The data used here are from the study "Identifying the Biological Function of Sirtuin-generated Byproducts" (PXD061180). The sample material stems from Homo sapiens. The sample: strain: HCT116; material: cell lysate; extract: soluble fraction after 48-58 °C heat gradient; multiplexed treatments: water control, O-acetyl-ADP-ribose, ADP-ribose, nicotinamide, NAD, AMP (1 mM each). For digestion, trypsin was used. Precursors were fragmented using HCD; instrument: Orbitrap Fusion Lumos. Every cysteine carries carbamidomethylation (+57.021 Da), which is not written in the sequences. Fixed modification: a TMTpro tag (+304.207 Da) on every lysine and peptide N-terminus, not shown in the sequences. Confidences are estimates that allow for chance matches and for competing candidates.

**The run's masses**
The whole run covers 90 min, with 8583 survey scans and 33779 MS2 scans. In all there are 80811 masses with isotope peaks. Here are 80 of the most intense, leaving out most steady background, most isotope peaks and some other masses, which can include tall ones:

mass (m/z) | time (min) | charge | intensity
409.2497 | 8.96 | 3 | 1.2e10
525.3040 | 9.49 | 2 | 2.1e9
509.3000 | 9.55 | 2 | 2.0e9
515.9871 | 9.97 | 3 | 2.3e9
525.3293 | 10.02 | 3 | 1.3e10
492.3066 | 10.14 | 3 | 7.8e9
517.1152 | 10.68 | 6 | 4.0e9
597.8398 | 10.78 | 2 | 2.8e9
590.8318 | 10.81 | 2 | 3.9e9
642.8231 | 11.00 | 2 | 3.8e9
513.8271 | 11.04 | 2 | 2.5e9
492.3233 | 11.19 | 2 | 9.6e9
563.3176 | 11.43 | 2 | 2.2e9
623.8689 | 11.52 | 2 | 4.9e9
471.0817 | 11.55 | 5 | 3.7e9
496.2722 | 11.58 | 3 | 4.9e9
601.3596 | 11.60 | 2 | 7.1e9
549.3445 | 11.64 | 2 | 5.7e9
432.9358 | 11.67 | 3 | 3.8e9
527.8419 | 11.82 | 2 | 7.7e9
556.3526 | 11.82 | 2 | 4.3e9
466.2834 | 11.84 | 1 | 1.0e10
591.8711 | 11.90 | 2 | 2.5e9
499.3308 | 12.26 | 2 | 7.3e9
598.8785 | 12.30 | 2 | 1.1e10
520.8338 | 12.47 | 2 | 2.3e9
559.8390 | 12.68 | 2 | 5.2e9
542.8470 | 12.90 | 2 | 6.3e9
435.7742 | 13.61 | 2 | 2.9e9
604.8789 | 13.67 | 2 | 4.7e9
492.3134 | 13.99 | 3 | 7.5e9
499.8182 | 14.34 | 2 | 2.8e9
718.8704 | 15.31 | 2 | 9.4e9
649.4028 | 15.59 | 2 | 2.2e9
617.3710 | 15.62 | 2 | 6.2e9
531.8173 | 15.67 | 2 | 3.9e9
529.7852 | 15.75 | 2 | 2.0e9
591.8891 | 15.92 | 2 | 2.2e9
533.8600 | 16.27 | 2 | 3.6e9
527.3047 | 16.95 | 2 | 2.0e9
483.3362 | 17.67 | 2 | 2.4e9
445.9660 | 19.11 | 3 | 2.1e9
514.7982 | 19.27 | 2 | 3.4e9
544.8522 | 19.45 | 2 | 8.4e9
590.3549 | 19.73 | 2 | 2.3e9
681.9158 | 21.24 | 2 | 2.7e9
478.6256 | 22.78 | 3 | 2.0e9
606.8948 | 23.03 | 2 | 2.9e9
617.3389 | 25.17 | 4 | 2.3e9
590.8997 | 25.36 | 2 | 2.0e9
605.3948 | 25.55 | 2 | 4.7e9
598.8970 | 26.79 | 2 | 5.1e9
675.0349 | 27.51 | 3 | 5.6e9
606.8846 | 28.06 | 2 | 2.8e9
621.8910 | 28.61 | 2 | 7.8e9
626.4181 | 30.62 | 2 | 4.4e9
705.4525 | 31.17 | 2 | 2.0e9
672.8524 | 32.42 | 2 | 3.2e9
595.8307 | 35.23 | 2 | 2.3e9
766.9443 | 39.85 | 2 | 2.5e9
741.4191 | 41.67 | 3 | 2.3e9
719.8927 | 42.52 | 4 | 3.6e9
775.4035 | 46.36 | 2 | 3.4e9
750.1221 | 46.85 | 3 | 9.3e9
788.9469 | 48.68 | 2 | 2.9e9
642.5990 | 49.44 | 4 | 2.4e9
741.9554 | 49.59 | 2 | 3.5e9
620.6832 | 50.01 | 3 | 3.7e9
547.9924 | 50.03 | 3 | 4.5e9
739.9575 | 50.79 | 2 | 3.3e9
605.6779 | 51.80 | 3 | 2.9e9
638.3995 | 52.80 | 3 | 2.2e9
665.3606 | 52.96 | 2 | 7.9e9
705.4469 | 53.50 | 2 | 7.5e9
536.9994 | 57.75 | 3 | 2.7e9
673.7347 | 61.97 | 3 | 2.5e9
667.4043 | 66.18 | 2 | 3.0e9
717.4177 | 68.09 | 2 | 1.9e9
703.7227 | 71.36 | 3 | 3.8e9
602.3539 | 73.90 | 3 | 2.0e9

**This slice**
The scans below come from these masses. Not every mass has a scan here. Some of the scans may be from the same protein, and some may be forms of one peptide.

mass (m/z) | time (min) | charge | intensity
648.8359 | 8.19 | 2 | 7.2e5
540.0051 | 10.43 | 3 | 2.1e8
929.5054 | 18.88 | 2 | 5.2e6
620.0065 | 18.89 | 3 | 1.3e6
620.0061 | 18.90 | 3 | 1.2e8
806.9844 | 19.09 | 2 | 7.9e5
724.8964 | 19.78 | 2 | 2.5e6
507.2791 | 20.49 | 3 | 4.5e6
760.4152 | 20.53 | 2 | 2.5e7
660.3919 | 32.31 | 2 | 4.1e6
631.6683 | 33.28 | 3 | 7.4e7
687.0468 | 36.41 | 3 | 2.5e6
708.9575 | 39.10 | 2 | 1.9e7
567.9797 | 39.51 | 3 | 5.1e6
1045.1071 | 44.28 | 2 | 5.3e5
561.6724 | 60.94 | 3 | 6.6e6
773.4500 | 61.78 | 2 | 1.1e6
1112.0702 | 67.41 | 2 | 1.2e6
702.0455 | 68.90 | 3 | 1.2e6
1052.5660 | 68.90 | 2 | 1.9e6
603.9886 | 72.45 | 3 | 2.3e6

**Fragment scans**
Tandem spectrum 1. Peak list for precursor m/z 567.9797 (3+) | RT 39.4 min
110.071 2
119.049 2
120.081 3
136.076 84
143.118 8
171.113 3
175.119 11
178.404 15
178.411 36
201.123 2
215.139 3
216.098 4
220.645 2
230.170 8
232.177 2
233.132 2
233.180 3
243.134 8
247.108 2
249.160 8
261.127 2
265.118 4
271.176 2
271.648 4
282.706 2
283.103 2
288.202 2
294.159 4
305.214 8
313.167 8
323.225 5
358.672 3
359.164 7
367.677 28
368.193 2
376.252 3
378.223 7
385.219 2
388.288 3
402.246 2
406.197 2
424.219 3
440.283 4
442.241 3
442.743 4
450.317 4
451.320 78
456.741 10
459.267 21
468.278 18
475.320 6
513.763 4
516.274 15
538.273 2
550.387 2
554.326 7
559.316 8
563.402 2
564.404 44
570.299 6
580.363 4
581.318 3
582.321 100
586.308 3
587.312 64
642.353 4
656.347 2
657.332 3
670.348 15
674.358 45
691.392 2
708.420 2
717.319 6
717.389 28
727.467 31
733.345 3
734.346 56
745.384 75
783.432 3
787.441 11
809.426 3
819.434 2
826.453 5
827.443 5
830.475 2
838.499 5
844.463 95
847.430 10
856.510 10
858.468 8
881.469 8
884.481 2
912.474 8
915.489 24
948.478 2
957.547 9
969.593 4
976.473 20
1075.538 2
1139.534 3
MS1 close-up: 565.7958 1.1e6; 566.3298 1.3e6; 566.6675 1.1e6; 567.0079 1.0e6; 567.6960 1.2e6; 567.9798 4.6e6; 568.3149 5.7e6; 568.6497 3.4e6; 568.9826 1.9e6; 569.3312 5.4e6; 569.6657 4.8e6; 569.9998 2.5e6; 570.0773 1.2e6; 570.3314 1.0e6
Marked peaks:
mz,ion
175.119,y1 +R
288.202,y2 +L
402.246,y3 +N
459.267,y4 +G
674.358,y6 +SQ
787.441,y7 +L
844.463,y8 +G
957.547,y9 +I
468.278,b1 +Y
582.321,b2 +N
745.384,b3 +Y
858.468,b4 +I
915.489,b5 +G
271.176,y2-NH3
385.219,y3-NH3
442.241,y4-NH3
570.299,y5-NH3
656.347,y6-H2O
657.332,y6-NH3
826.453,y8-H2O
827.443,y8-NH3
440.283,a1
554.326,a2
717.389,a3
830.475,a4
143.118,internal-IG-CO
171.113,internal-IG
201.123,internal-LS
216.098,internal-SQ
136.076,immonium Y
305.214,intact tag
First choice: YNYIGLSQGNLR, confident
Protein: Ran-binding protein 10 (RANBP10, Q6VN20)

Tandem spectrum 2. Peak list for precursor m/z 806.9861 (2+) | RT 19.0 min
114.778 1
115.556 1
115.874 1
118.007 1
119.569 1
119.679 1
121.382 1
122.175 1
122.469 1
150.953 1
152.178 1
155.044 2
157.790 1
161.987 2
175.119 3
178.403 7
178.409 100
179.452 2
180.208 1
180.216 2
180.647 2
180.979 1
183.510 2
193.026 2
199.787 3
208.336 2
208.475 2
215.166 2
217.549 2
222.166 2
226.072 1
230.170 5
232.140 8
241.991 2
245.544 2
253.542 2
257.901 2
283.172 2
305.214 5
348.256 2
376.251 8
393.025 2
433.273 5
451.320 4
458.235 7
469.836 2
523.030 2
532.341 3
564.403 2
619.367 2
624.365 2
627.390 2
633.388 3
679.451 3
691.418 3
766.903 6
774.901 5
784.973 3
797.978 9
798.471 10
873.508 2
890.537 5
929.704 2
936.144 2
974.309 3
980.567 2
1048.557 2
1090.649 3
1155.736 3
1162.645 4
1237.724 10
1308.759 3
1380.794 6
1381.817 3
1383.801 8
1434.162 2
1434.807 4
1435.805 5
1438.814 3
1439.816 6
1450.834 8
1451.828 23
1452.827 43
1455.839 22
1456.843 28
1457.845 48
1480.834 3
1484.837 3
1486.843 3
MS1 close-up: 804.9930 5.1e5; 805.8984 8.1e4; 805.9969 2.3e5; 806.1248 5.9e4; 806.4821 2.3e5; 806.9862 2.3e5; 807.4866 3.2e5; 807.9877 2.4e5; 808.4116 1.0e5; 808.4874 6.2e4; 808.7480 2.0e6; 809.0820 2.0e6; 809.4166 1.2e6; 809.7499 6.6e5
Marked peaks:
mz,ion
175.119,y1 +R
232.140,y2 +G
458.235,y4 +PE
890.537,y5 +K
1090.649,y7 +TV
1237.724,y8 +F
619.367,y8^2+
376.251,b1 +A
624.365,b3 +FT
1155.736,b5 +VK
1381.817,b7 +PE
691.418,b7^2+
873.508,y5-NH3
348.256,a1
797.978,parent-H2O^2+
798.471,parent-NH3^2+
305.214,intact tag
First choice: AFTVKPEGR, confident
Protein: RUS family member 1 (RUSF1, Q96GQ5)

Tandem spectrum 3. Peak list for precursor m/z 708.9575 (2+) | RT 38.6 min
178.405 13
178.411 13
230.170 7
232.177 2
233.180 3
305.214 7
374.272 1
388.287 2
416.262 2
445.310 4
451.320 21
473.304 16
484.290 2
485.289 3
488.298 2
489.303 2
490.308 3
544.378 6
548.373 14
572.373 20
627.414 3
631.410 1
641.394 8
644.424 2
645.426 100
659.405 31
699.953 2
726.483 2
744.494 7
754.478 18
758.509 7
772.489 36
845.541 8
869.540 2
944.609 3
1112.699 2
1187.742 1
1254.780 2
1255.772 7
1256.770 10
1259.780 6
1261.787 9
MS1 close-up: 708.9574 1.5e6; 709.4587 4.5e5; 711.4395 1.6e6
Marked peaks:
mz,ion
451.320,y1 +K
548.373,y2 +P
645.426,y3 +P
758.509,y4 +L
845.541,y5 +S
944.609,y6 +V
473.304,b2 +PA
572.373,b3 +V
659.405,b4 +S
772.489,b5 +L
869.540,b6 +P
627.414,y3-H2O
641.394,b4-H2O
754.478,b5-H2O
374.272,a1
445.310,a2
544.378,a3
631.410,a4
744.494,a5
699.953,parent-H2O^2+
305.214,intact tag
First choice: PAVSLPPK, confident
Protein: N-alpha-acetyltransferase 15, NatA auxiliary subunit (NAA15, Q9BXJ9)

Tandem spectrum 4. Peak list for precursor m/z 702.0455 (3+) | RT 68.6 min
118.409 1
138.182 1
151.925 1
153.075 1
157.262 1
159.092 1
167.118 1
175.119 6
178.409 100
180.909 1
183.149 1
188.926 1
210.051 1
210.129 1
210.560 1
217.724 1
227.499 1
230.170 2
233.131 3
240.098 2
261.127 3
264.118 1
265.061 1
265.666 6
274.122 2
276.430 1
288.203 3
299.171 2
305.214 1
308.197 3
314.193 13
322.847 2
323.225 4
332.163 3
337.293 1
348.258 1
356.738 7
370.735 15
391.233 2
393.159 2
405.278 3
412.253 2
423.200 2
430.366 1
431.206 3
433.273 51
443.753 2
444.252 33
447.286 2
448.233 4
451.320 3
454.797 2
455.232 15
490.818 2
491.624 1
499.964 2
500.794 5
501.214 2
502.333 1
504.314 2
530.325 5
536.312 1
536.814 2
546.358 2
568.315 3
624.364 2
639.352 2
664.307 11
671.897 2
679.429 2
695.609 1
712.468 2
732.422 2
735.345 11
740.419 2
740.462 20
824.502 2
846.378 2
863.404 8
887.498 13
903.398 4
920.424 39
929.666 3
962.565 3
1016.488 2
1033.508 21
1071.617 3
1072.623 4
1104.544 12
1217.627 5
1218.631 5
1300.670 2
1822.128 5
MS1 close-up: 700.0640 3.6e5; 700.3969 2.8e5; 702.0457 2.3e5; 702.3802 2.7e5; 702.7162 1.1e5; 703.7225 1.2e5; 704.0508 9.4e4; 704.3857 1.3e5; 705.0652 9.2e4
Marked peaks:
mz,ion
175.119,y1 +R
288.203,y2 +L
448.233,y3 +C
664.307,y5 +SE
735.345,y6 +A
863.404,y7 +Q
920.424,y8 +G
1033.508,y9 +L
1104.544,y10 +A
1217.627,y11 +L
433.273,b1 +Q
530.325,b2 +P
740.462,b4 +PL
887.498,b5 +M[+15.9949]
1071.617,b7 +LA
431.206,y3-NH3
846.378,y7-NH3
423.200,y7-H2O^2+
903.398,y8-NH3
1016.488,y9-NH3
1300.670,y12-CH4SO
405.278,a1
502.333,a2
712.468,a4
233.131,internal-LM[+15.9949]-CO
261.127,internal-LM[+15.9949]
274.122,internal-CL
299.171,internal-LGQ
308.197,internal-PPL
332.163,internal-M[+15.9949]LA
455.232,internal-PPLM[+15.9949]
568.315,internal-PPLM[+15.9949]L
639.352,internal-PPLM[+15.9949]LA
305.214,intact tag
1072.623,b7 isotope
1218.631,y11 isotope
First choice: QPPLM[+15.9949]LALGQASECLR, confident
Protein: Ran-binding protein 10 (RANBP10, Q6VN20)

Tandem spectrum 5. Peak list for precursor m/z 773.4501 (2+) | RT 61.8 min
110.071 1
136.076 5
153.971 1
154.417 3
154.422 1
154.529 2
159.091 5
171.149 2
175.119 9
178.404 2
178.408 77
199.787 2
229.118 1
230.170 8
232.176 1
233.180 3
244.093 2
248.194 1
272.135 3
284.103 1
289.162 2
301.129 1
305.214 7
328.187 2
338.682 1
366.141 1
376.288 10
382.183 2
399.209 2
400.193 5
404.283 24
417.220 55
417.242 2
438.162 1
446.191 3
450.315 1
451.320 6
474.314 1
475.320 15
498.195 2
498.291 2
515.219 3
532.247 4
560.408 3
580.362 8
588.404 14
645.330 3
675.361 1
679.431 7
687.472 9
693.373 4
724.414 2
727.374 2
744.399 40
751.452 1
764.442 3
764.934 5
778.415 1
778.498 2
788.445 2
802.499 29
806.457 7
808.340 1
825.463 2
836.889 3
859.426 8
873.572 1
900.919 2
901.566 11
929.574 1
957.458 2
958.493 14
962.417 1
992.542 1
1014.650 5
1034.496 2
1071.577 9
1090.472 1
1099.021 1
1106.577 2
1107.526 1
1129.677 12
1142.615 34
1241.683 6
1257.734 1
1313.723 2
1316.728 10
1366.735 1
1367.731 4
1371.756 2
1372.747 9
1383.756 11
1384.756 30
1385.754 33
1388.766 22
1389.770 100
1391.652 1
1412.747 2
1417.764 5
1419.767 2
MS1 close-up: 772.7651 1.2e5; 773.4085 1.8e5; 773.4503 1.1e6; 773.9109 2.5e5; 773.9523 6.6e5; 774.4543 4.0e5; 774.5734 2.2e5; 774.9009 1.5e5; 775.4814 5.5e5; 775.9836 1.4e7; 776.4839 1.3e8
Marked peaks:
mz,ion
175.119,y1 +R
289.162,y2 +N
417.220,y3 +Q
532.247,y4 +D
645.330,y5 +I
744.399,y6 +V
859.426,y7 +D
958.493,y8 +V
1071.577,y9 +I
1142.615,y10 +A
404.283,b1 +V
475.320,b2 +A
588.404,b3 +I
687.472,b4 +V
802.499,b5 +D
901.566,b6 +V
1014.650,b7 +I
1129.677,b8 +D
1257.734,b9 +Q
272.135,y2-NH3
399.209,y3-H2O
400.193,y3-NH3
515.219,y4-NH3
727.374,y6-NH3
376.288,a1
560.408,a3
873.572,a6
764.442,parent-H2O^2+
764.934,parent-NH3^2+
229.118,internal-ID
244.093,internal-DQ
328.187,internal-IVD
305.214,intact tag
First choice: VAIVDVIDQNR, confident
Protein: Large ribosomal subunit protein eL14 (RPL14, P50914)

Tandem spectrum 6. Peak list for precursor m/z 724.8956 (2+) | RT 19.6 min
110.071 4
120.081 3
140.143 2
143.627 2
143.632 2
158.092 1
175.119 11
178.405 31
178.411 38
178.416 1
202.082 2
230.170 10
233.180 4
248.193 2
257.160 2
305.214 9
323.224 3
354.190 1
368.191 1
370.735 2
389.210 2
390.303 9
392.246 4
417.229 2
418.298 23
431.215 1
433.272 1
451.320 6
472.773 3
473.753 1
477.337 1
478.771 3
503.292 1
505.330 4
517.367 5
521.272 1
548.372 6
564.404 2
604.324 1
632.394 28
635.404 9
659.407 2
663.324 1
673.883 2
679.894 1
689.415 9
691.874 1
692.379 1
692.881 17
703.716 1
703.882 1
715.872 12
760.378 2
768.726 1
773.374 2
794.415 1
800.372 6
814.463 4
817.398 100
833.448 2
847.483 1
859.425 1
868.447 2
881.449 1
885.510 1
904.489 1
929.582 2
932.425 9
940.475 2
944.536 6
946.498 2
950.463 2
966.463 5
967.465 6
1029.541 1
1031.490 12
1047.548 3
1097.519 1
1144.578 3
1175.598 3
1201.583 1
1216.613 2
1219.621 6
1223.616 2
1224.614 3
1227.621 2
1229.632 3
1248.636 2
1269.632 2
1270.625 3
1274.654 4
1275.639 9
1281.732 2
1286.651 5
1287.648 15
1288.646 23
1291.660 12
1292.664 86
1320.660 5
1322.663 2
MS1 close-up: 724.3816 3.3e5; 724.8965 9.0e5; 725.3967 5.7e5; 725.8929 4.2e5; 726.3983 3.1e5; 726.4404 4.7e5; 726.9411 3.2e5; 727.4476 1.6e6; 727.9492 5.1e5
Marked peaks:
mz,ion
175.119,y1 +R
503.292,y4 +TQV
663.324,y5 +C
760.378,y6 +P
817.398,y7 +G
932.425,y8 +D
1031.490,y9 +V
418.298,b1 +L
517.367,b2 +V
632.394,b3 +D
689.415,b4 +G
946.498,b6 +PC
1047.548,b7 +T
1175.598,b8 +Q
158.092,y1-NH3
257.160,y2-NH3
800.372,y7-NH3
1029.541,b7-H2O
390.303,a1
305.214,intact tag
First choice: LVDGPCTQVR, confident
Protein: Large ribosomal subunit protein eL14 (RPL14, P50914)

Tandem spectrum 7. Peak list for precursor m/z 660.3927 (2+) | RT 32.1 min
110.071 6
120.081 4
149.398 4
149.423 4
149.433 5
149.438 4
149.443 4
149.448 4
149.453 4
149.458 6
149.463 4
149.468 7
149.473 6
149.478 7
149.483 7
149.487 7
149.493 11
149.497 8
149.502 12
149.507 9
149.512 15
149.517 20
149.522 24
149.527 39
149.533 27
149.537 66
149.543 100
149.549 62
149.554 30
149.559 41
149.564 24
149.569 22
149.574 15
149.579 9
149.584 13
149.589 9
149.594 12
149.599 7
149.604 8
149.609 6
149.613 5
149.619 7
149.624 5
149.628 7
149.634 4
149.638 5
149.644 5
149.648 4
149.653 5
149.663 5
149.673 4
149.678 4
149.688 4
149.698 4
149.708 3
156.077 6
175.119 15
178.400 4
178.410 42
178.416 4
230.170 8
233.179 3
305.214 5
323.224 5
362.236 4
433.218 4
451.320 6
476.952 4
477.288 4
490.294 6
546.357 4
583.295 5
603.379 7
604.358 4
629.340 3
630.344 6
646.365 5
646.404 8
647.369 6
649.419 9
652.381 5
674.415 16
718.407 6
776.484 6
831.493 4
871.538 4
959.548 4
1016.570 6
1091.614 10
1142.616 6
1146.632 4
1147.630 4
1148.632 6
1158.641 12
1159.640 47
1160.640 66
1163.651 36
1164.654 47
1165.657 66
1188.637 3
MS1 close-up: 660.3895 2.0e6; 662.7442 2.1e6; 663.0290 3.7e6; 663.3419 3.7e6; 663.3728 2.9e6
Marked peaks:
mz,ion
175.119,y1 +R
646.365,y5
362.236,b1 +G
490.294,b2 +Q
603.379,b3 +L
674.415,b4 +A
433.218,y3-NH3
629.340,y5-NH3
120.081,immonium F
305.214,intact tag
First choice: GQLAPVFQR, probable
Protein: Conserved oligomeric Golgi complex subunit 8 (COG8, Q96MW5)

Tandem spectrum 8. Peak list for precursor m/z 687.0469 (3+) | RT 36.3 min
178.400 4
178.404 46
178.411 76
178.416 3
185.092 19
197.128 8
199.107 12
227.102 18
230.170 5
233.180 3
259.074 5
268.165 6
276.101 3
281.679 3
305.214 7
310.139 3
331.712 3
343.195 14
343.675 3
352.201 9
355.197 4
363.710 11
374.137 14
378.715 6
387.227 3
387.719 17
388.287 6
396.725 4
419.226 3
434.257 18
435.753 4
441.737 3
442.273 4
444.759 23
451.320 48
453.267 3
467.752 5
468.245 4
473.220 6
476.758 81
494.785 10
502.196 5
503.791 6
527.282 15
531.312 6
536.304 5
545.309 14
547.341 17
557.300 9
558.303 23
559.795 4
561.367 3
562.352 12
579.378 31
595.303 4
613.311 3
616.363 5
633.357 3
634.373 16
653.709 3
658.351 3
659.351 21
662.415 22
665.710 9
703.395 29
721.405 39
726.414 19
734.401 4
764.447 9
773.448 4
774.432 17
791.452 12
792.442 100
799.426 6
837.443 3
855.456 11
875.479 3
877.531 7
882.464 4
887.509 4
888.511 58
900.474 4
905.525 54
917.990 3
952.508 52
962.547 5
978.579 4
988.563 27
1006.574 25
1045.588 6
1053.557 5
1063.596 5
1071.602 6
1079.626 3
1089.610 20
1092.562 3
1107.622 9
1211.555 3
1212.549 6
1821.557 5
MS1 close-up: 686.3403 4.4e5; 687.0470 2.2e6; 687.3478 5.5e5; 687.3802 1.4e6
Marked peaks:
mz,ion
451.320,y1 +K
579.378,y2 +Q
726.414,y3 +M[+15.9949]
363.710,y3^2+
855.456,y4 +E
952.508,y5 +P
476.758,y5^2+
1053.557,y6 +T
527.282,y6^2+
434.257,b1 +E
547.341,b2 +L
634.373,b3 +S
721.405,b4 +S
792.442,b5 +A
905.525,b6 +L
1006.574,b7 +T
1107.622,b8 +T
561.367,y2-H2O
562.352,y2-NH3
281.679,y2-NH3^2+
662.415,y3-CH4SO
331.712,y3-CH4SO^2+
355.197,y3-NH3^2+
791.452,y4-CH4SO
837.443,y4-H2O
419.226,y4-H2O^2+
888.511,y5-CH4SO
444.759,y5-CH4SO^2+
467.752,y5-H2O^2+
468.245,y5-NH3^2+
616.363,b3-H2O
703.395,b4-H2O
774.432,b5-H2O
887.509,b6-H2O
988.563,b7-H2O
1089.610,b8-H2O
764.447,a5
877.531,a6
978.579,a7
1079.626,a8
665.710,parent-CH4SO^3+
199.107,internal-TP
227.102,internal-PE
276.101,internal-M[+15.9949]Q
374.137,internal-PEM[+15.9949]
387.227,internal-ALTT
502.196,internal-PEM[+15.9949]Q
305.214,intact tag
First choice: ELSSALTTPEM[+15.9949]QK, confident
Protein: Homologous-pairing protein 2 homolog (PSMC3IP, Q9P2W1)

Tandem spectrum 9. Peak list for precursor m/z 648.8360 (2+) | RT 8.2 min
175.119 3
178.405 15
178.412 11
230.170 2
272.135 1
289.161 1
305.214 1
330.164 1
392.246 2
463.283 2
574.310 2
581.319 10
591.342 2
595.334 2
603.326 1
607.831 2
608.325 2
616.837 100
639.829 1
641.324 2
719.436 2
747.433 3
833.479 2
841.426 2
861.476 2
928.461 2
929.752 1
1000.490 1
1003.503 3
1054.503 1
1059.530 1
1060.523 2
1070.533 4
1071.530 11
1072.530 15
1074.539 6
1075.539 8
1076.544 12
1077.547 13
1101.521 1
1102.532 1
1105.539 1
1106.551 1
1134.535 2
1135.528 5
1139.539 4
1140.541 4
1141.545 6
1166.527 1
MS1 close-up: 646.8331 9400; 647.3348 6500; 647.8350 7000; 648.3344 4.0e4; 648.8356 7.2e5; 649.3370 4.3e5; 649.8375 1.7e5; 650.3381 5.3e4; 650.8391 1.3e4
Marked peaks:
mz,ion
175.119,y1 +R
289.161,y2 +N
392.246,b1 +S
463.283,b2 +A
591.342,b3 +Q
747.433,b5 +GV
861.476,b6 +N
272.135,y2-NH3
841.426,y8-CH4SO
574.310,b3-NH3
719.436,a5
833.479,a6
616.837,parent-CH4SO^2+
639.829,parent-H2O^2+
305.214,intact tag
First choice: SAQGVNM[+15.9949]NR, probable
Protein: Ran-binding protein 10 (RANBP10, Q6VN20) (or a close relative)

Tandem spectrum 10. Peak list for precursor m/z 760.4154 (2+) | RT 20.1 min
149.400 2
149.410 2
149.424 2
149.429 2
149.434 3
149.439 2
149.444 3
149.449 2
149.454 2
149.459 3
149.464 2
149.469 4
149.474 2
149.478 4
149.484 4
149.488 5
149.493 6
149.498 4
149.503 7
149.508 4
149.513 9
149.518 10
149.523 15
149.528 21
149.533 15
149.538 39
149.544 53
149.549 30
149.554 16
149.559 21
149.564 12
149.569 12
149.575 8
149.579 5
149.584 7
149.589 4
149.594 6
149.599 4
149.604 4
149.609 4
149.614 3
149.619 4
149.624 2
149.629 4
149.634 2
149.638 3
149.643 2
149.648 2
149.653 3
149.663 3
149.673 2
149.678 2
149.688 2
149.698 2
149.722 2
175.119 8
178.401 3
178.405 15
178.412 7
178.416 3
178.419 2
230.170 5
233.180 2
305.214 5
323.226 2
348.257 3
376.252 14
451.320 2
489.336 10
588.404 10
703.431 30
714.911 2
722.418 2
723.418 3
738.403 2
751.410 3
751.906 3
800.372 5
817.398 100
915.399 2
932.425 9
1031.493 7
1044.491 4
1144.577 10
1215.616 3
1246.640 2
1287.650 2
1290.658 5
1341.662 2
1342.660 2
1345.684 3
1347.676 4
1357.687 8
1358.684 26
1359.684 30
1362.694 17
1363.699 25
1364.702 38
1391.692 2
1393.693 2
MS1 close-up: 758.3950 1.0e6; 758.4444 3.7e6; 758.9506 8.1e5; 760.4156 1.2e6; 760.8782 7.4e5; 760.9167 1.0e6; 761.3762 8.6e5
Against scan 6, this peptide measures about 71.04 Da heavier. The peaks in common include that scan's y1, y7, y8 and y9. Shifted by that mass: scan 6's b1 to 489.336 (b2 here), b2 to 588.404 (b3 here), b3 to 703.431 (b4 here), b8 to 1246.640 (b9 here).
Marked peaks:
mz,ion
175.119,y1 +R
817.398,y7
932.425,y8 +D
1031.493,y9 +V
1144.577,y10 +L
376.252,b1 +A
489.336,b2 +L
588.404,b3 +V
703.431,b4 +D
1246.640,b9
800.372,y7-NH3
915.399,y8-NH3
348.257,a1
751.410,parent-H2O^2+
751.906,parent-NH3^2+
305.214,intact tag
First choice: ALVDGPCTQVR, confident
Protein: Large ribosomal subunit protein eL14 (RPL14, P50914)

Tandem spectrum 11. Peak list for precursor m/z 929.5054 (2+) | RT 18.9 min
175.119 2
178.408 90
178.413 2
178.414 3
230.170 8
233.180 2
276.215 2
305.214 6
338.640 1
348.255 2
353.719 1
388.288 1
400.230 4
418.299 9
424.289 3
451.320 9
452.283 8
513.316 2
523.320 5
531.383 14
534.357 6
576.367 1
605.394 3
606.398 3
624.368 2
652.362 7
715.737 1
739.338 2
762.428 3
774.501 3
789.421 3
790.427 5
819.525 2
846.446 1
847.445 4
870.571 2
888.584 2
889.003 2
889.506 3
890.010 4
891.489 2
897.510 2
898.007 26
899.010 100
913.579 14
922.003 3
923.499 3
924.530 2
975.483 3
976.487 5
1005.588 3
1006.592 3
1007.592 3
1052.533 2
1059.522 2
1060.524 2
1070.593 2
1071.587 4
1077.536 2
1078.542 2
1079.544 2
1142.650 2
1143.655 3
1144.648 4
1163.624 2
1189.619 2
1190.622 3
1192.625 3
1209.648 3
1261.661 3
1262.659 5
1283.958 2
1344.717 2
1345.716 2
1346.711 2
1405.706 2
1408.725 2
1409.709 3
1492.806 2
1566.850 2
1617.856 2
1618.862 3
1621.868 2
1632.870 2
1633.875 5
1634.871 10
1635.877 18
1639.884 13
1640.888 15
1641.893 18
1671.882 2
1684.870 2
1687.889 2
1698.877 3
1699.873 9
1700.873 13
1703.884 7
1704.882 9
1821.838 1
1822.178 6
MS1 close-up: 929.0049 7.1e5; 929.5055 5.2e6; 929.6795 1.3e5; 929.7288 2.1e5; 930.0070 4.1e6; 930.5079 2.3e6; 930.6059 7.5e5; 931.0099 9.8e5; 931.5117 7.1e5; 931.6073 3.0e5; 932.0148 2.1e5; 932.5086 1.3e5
Marked peaks:
mz,ion
451.320,y1 +K
452.283,b1 +F
523.320,b2 +A
652.362,b3 +E
789.421,b4 +H
846.446,b5 +G
975.483,b6 +E
1189.619,b8 +TL
534.357,y2-CH4SO
605.394,y3-CH4SO
819.525,y5-CH4SO
1005.588,y7-CH4SO
1142.650,y8-CH4SO
424.289,a1
624.368,a3
897.510,parent-CH4SO^2+
305.214,intact tag
1006.592,y7-CH4SO isotope
1007.592,y7-CH4SO 2nd isotope
First choice: FAEHGETLAM[+15.9949]K, probable
Protein: N-alpha-acetyltransferase 15, NatA auxiliary subunit (NAA15, Q9BXJ9) (or a close relative)

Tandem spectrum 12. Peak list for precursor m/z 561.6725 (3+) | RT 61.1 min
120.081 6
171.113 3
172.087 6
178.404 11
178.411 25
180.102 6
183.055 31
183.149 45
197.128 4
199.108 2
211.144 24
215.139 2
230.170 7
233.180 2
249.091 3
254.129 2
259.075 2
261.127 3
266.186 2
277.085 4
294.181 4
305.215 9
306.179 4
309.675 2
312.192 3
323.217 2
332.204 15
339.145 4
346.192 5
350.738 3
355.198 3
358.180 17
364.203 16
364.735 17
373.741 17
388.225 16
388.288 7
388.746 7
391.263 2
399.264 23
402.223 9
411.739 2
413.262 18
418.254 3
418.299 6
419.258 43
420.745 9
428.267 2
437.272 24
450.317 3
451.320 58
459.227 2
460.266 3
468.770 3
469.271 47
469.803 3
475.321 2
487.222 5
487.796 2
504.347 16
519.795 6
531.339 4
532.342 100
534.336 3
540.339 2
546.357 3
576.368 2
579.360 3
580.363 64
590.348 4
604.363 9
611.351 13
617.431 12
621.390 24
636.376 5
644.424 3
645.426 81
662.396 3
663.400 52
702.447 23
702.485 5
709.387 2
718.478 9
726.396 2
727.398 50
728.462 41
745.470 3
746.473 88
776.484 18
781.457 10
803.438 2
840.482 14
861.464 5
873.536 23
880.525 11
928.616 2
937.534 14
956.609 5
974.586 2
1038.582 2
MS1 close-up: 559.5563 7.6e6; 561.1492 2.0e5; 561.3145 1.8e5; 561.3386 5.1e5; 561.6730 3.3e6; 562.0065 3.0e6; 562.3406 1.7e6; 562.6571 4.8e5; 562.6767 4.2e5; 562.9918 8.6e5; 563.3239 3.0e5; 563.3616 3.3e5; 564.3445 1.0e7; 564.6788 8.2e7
Marked peaks:
mz,ion
451.320,y1 +K
580.363,y2 +E
727.398,y3 +M[+15.9949]
364.203,y3^2+
840.482,y4 +L
420.745,y4^2+
937.534,y5 +P
469.271,y5^2+
1038.582,y6 +T
519.795,y6^2+
419.258,b1 +N
532.342,b2 +L
645.426,b3 +L
746.473,b4 +T
956.609,b6 +PL
663.400,y3-CH4SO
709.387,y3-H2O
332.204,y3-CH4SO^2+
355.198,y3-H2O^2+
776.484,y4-CH4SO
388.746,y4-CH4SO^2+
411.739,y4-H2O^2+
873.536,y5-CH4SO
437.272,y5-CH4SO^2+
460.266,y5-H2O^2+
974.586,y6-CH4SO
487.796,y6-CH4SO^2+
728.462,b4-H2O
391.263,a1
504.347,a2
617.431,a3
718.478,a4
928.616,a6
540.339,parent-CH4SO^3+
171.113,internal-TP-CO
183.149,internal-PL-CO
197.128,internal-LT-H2O
199.108,internal-TP
211.144,internal-PL
215.139,internal-LT
249.091,internal-M[+15.9949]E-CO
259.075,internal-M[+15.9949]E-H2O
261.127,internal-LM[+15.9949]
277.085,internal-M[+15.9949]E
294.181,internal-LTP-H2O
312.192,internal-LTP
358.180,internal-PLM[+15.9949]
459.227,internal-TPLM[+15.9949]
487.222,internal-PLM[+15.9949]E
305.215,intact tag
First choice: NLLTPLM[+15.9949]EK, confident
Protein: Exportin-T (XPOT, O43592)

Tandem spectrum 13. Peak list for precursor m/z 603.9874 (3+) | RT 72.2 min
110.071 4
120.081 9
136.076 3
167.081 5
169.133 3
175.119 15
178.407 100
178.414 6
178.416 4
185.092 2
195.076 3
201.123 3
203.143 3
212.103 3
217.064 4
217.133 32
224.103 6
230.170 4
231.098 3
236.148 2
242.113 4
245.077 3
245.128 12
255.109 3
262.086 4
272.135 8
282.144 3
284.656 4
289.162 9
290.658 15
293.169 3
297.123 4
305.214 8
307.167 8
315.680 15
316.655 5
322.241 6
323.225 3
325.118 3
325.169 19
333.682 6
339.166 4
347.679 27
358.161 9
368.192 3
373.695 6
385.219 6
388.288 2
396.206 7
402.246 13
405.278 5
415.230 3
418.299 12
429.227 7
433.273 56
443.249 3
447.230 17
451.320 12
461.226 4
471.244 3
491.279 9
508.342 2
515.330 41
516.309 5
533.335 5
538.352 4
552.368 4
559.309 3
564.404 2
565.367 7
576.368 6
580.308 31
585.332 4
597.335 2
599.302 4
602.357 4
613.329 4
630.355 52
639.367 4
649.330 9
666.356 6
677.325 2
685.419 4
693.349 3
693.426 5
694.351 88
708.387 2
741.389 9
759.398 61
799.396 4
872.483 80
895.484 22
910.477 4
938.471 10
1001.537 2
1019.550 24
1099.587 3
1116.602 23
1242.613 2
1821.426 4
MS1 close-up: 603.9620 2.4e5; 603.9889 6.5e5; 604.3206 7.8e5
Marked peaks:
mz,ion
175.119,y1 +R
289.162,y2 +N
402.246,y3 +L
515.330,y4 +I
630.355,y5 +D
315.680,y5^2+
759.398,y6 +E
872.483,y7 +I
1019.550,y8 +F
1116.602,y9 +P
433.273,b1 +Q
580.308,b2 +M[+15.9949]
694.351,b3 +N
938.471,b5 +PF
272.135,y2-NH3
385.219,y3-NH3
613.329,y5-NH3
307.167,y5-NH3^2+
741.389,y6-H2O
1001.537,y8-H2O
1099.587,y9-NH3
516.309,b2-CH4SO
677.325,b3-NH3
405.278,a1
666.356,a3
910.477,a5
212.103,internal-NP
217.133,internal-PF-CO
245.077,internal-ED
245.128,internal-PF
262.086,internal-M[+15.9949]N
358.161,internal-IED
471.244,internal-IEDI
120.081,immonium F
305.214,intact tag
First choice: QM[+15.9949]NPFIEDILNR, confident
Protein: Exportin-T (XPOT, O43592)

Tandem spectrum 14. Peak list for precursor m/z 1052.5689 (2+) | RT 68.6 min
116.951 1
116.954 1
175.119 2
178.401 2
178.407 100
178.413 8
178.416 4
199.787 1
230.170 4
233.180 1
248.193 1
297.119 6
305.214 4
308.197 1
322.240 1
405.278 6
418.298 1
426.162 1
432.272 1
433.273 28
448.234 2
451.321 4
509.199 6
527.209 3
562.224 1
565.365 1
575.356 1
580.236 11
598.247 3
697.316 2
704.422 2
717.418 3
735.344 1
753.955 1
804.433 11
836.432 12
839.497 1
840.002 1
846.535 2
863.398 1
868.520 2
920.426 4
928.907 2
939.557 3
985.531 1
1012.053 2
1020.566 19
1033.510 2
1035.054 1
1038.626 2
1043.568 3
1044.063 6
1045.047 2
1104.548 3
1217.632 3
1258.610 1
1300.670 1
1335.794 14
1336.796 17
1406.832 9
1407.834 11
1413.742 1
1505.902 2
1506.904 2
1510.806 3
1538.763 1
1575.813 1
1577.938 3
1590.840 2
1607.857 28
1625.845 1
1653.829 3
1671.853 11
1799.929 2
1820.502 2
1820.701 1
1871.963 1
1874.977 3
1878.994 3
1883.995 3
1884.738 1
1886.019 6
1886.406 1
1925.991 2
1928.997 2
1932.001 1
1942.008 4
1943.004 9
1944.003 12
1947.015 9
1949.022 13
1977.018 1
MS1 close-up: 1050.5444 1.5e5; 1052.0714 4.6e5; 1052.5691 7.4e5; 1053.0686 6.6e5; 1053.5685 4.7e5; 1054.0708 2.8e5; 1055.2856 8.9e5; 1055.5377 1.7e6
The same neutral mass as scan 4, at another charge and at about the same time. Recurring here: that scan's y1, y3, y6, y7, y8, y9, y10 and y11.
Marked peaks:
mz,ion
175.119,y1 +R
448.234,y3 +CL
735.344,y6 +ASE
863.398,y7 +Q
920.426,y8 +G
1033.510,y9 +L
1104.548,y10 +A
1217.632,y11 +L
1671.853,y15
836.432,y15^2+
433.273,b1 +Q
1300.670,y12-CH4SO
1510.806,y14-CH4SO
1607.857,y15-CH4SO
804.433,y15-CH4SO^2+
405.278,a1
1020.566,parent-CH4SO^2+
1043.568,parent-H2O^2+
305.214,intact tag
1044.063,parent-H2O^2+ isotope
First choice: QPPLM[+15.9949]LALGQASECLR, confident
Protein: Ran-binding protein 10 (RANBP10, Q6VN20)

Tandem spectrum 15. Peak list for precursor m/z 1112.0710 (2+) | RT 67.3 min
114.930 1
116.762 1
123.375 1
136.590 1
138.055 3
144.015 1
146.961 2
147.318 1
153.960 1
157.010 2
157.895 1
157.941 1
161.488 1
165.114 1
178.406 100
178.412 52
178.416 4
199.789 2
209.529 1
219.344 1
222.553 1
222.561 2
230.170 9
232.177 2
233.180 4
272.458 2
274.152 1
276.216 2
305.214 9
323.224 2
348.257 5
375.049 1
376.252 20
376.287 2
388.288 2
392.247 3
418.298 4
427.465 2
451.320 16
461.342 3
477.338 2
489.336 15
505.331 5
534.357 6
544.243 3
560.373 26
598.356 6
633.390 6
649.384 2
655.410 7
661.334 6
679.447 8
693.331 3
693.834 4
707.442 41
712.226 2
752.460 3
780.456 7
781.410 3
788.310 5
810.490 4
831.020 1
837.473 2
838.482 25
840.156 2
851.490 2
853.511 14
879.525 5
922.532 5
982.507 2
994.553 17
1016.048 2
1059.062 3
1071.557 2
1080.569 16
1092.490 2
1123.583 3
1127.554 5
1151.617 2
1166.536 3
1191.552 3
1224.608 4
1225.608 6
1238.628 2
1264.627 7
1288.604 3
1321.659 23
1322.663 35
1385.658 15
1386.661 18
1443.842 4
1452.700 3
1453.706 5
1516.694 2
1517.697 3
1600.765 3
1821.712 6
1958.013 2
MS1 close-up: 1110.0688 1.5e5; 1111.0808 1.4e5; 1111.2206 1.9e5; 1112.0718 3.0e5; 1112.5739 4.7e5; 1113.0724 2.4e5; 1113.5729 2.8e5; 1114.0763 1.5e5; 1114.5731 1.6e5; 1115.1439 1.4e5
Marked peaks:
mz,ion
451.320,y1 +K
598.356,y2 +M[+15.9949]
1191.552,y7
1288.604,y8 +P
1385.658,y9 +P
693.331,y9^2+
1516.694,y10 +M
376.252,b1 +A
489.336,b2 +L
560.373,b3 +A
707.442,b4 +F
838.482,b5 +M
534.357,y2-CH4SO
649.384,y3-CH4SO
1127.554,y7-CH4SO
1224.608,y8-CH4SO
1321.659,y9-CH4SO
661.334,y9-CH4SO^2+
1452.700,y10-CH4SO
348.257,a1
461.342,a2
679.447,a4
810.490,a5
544.243,internal-PPGYE
305.214,intact tag
693.834,y9^2+ isotope
1225.608,y8-CH4SO isotope
1322.663,y9-CH4SO isotope
1386.661,y9 isotope
1517.697,y10 isotope
First choice: ALAFMPPGYEEDM[+15.9949]K, confident
Protein: N-alpha-acetyltransferase 15, NatA auxiliary subunit (NAA15, Q9BXJ9)

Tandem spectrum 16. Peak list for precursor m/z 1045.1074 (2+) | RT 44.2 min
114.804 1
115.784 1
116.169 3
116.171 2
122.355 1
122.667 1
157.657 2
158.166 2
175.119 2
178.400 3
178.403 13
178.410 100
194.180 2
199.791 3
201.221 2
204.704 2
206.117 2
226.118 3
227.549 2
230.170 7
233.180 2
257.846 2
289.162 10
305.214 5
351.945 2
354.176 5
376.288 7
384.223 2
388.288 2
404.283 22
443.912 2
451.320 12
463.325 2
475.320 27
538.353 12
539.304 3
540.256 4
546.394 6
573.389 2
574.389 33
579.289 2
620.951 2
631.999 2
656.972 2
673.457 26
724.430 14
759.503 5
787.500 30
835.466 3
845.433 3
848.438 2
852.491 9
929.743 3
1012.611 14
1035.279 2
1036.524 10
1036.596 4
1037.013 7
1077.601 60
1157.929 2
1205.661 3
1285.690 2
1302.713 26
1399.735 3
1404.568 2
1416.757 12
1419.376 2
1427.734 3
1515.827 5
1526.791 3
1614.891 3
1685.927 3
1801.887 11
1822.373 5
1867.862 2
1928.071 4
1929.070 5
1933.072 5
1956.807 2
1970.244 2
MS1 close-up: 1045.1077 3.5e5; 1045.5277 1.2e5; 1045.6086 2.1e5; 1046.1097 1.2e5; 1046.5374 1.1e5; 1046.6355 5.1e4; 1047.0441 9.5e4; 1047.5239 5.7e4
Marked peaks:
mz,ion
451.320,y1 +K
538.353,y2 +S
724.430,y3 +W
852.491,y4 +Q
1077.601,y6 +PQ
539.304,y6^2+
1205.661,y7 +Q
1302.713,y8 +P
1416.757,y9 +N
1515.827,y10 +V
1614.891,y11 +V
1685.927,y12 +A
404.283,b1 +V
475.320,b2 +A
574.389,b3 +V
673.457,b4 +V
787.500,b5 +N
1012.611,b7 +PQ
835.466,y4-NH3
1285.690,y8-NH3
1399.735,y9-NH3
376.288,a1
546.394,a3
759.503,a5
1036.596,parent-NH3^2+
226.118,internal-PQ
354.176,internal-QPQ
384.223,internal-AVVN
540.256,internal-PQQW
579.289,internal-PQPQQ
305.214,intact tag
First choice: VAVVNPQPQQWSK, confident
Protein: Ras-associated and pleckstrin homology domains-containing protein 1 (RAPH1, Q70E73)

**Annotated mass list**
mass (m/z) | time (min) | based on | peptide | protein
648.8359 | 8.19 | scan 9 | SAQGVNM[+15.9949]NR | RANBP10 (or a close relative)
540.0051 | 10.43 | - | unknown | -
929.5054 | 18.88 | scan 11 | FAEHGETLAM[+15.9949]K | NAA15 (or a close relative)
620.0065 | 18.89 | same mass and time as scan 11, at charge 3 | FAEHGETLAM[+15.9949]K | NAA15 (or a close relative)
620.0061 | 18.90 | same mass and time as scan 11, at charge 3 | FAEHGETLAM[+15.9949]K | NAA15 (or a close relative)
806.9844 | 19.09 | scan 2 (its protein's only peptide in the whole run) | AFTVKPEGR | RUSF1 (rests on one peptide)
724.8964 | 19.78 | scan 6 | LVDGPCTQVR | RPL14
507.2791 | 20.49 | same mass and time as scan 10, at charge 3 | ALVDGPCTQVR | RPL14
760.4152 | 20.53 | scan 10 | ALVDGPCTQVR | RPL14
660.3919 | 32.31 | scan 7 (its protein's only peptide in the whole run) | GQLAPVFQR | COG8 (rests on one peptide)
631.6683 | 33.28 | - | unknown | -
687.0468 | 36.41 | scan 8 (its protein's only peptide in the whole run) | ELSSALTTPEM[+15.9949]QK | PSMC3IP (rests on one peptide)
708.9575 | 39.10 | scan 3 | PAVSLPPK | NAA15
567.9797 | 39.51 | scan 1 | YNYIGLSQGNLR | RANBP10
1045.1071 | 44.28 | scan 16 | VAVVNPQPQQWSK | RAPH1
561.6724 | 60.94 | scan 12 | NLLTPLM[+15.9949]EK | XPOT
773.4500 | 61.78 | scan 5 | VAIVDVIDQNR | RPL14
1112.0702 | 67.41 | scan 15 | ALAFMPPGYEEDM[+15.9949]K | NAA15
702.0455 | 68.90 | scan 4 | QPPLM[+15.9949]LALGQASECLR | RANBP10
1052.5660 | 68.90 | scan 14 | QPPLM[+15.9949]LALGQASECLR | RANBP10
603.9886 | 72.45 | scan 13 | QM[+15.9949]NPFIEDILNR | XPOT

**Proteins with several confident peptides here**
- Scans 1, 4, 9 and 14: 3 peptides of Ran-binding protein 10 (RANBP10, Q6VN20). These scans cover residues 63-74, 123-131 and 585-600 of its 620 residues. 1 of the peptides could also come from a close relative.
- Scans 3, 11 and 15: 3 peptides of N-alpha-acetyltransferase 15, NatA auxiliary subunit (NAA15, Q9BXJ9). These scans cover residues 2-9, 42-52 and 835-848 of its 866 residues. 1 of the peptides could also come from a close relative.
- Scans 5, 6 and 10: 3 peptides of Large ribosomal subunit protein eL14 (RPL14, P50914). These scans cover residues 25-46 of its 215 residues.
- Scans 12 and 13: 2 peptides of Exportin-T (XPOT, O43592). These scans cover residues 558-569 and 619-627 of its 962 residues.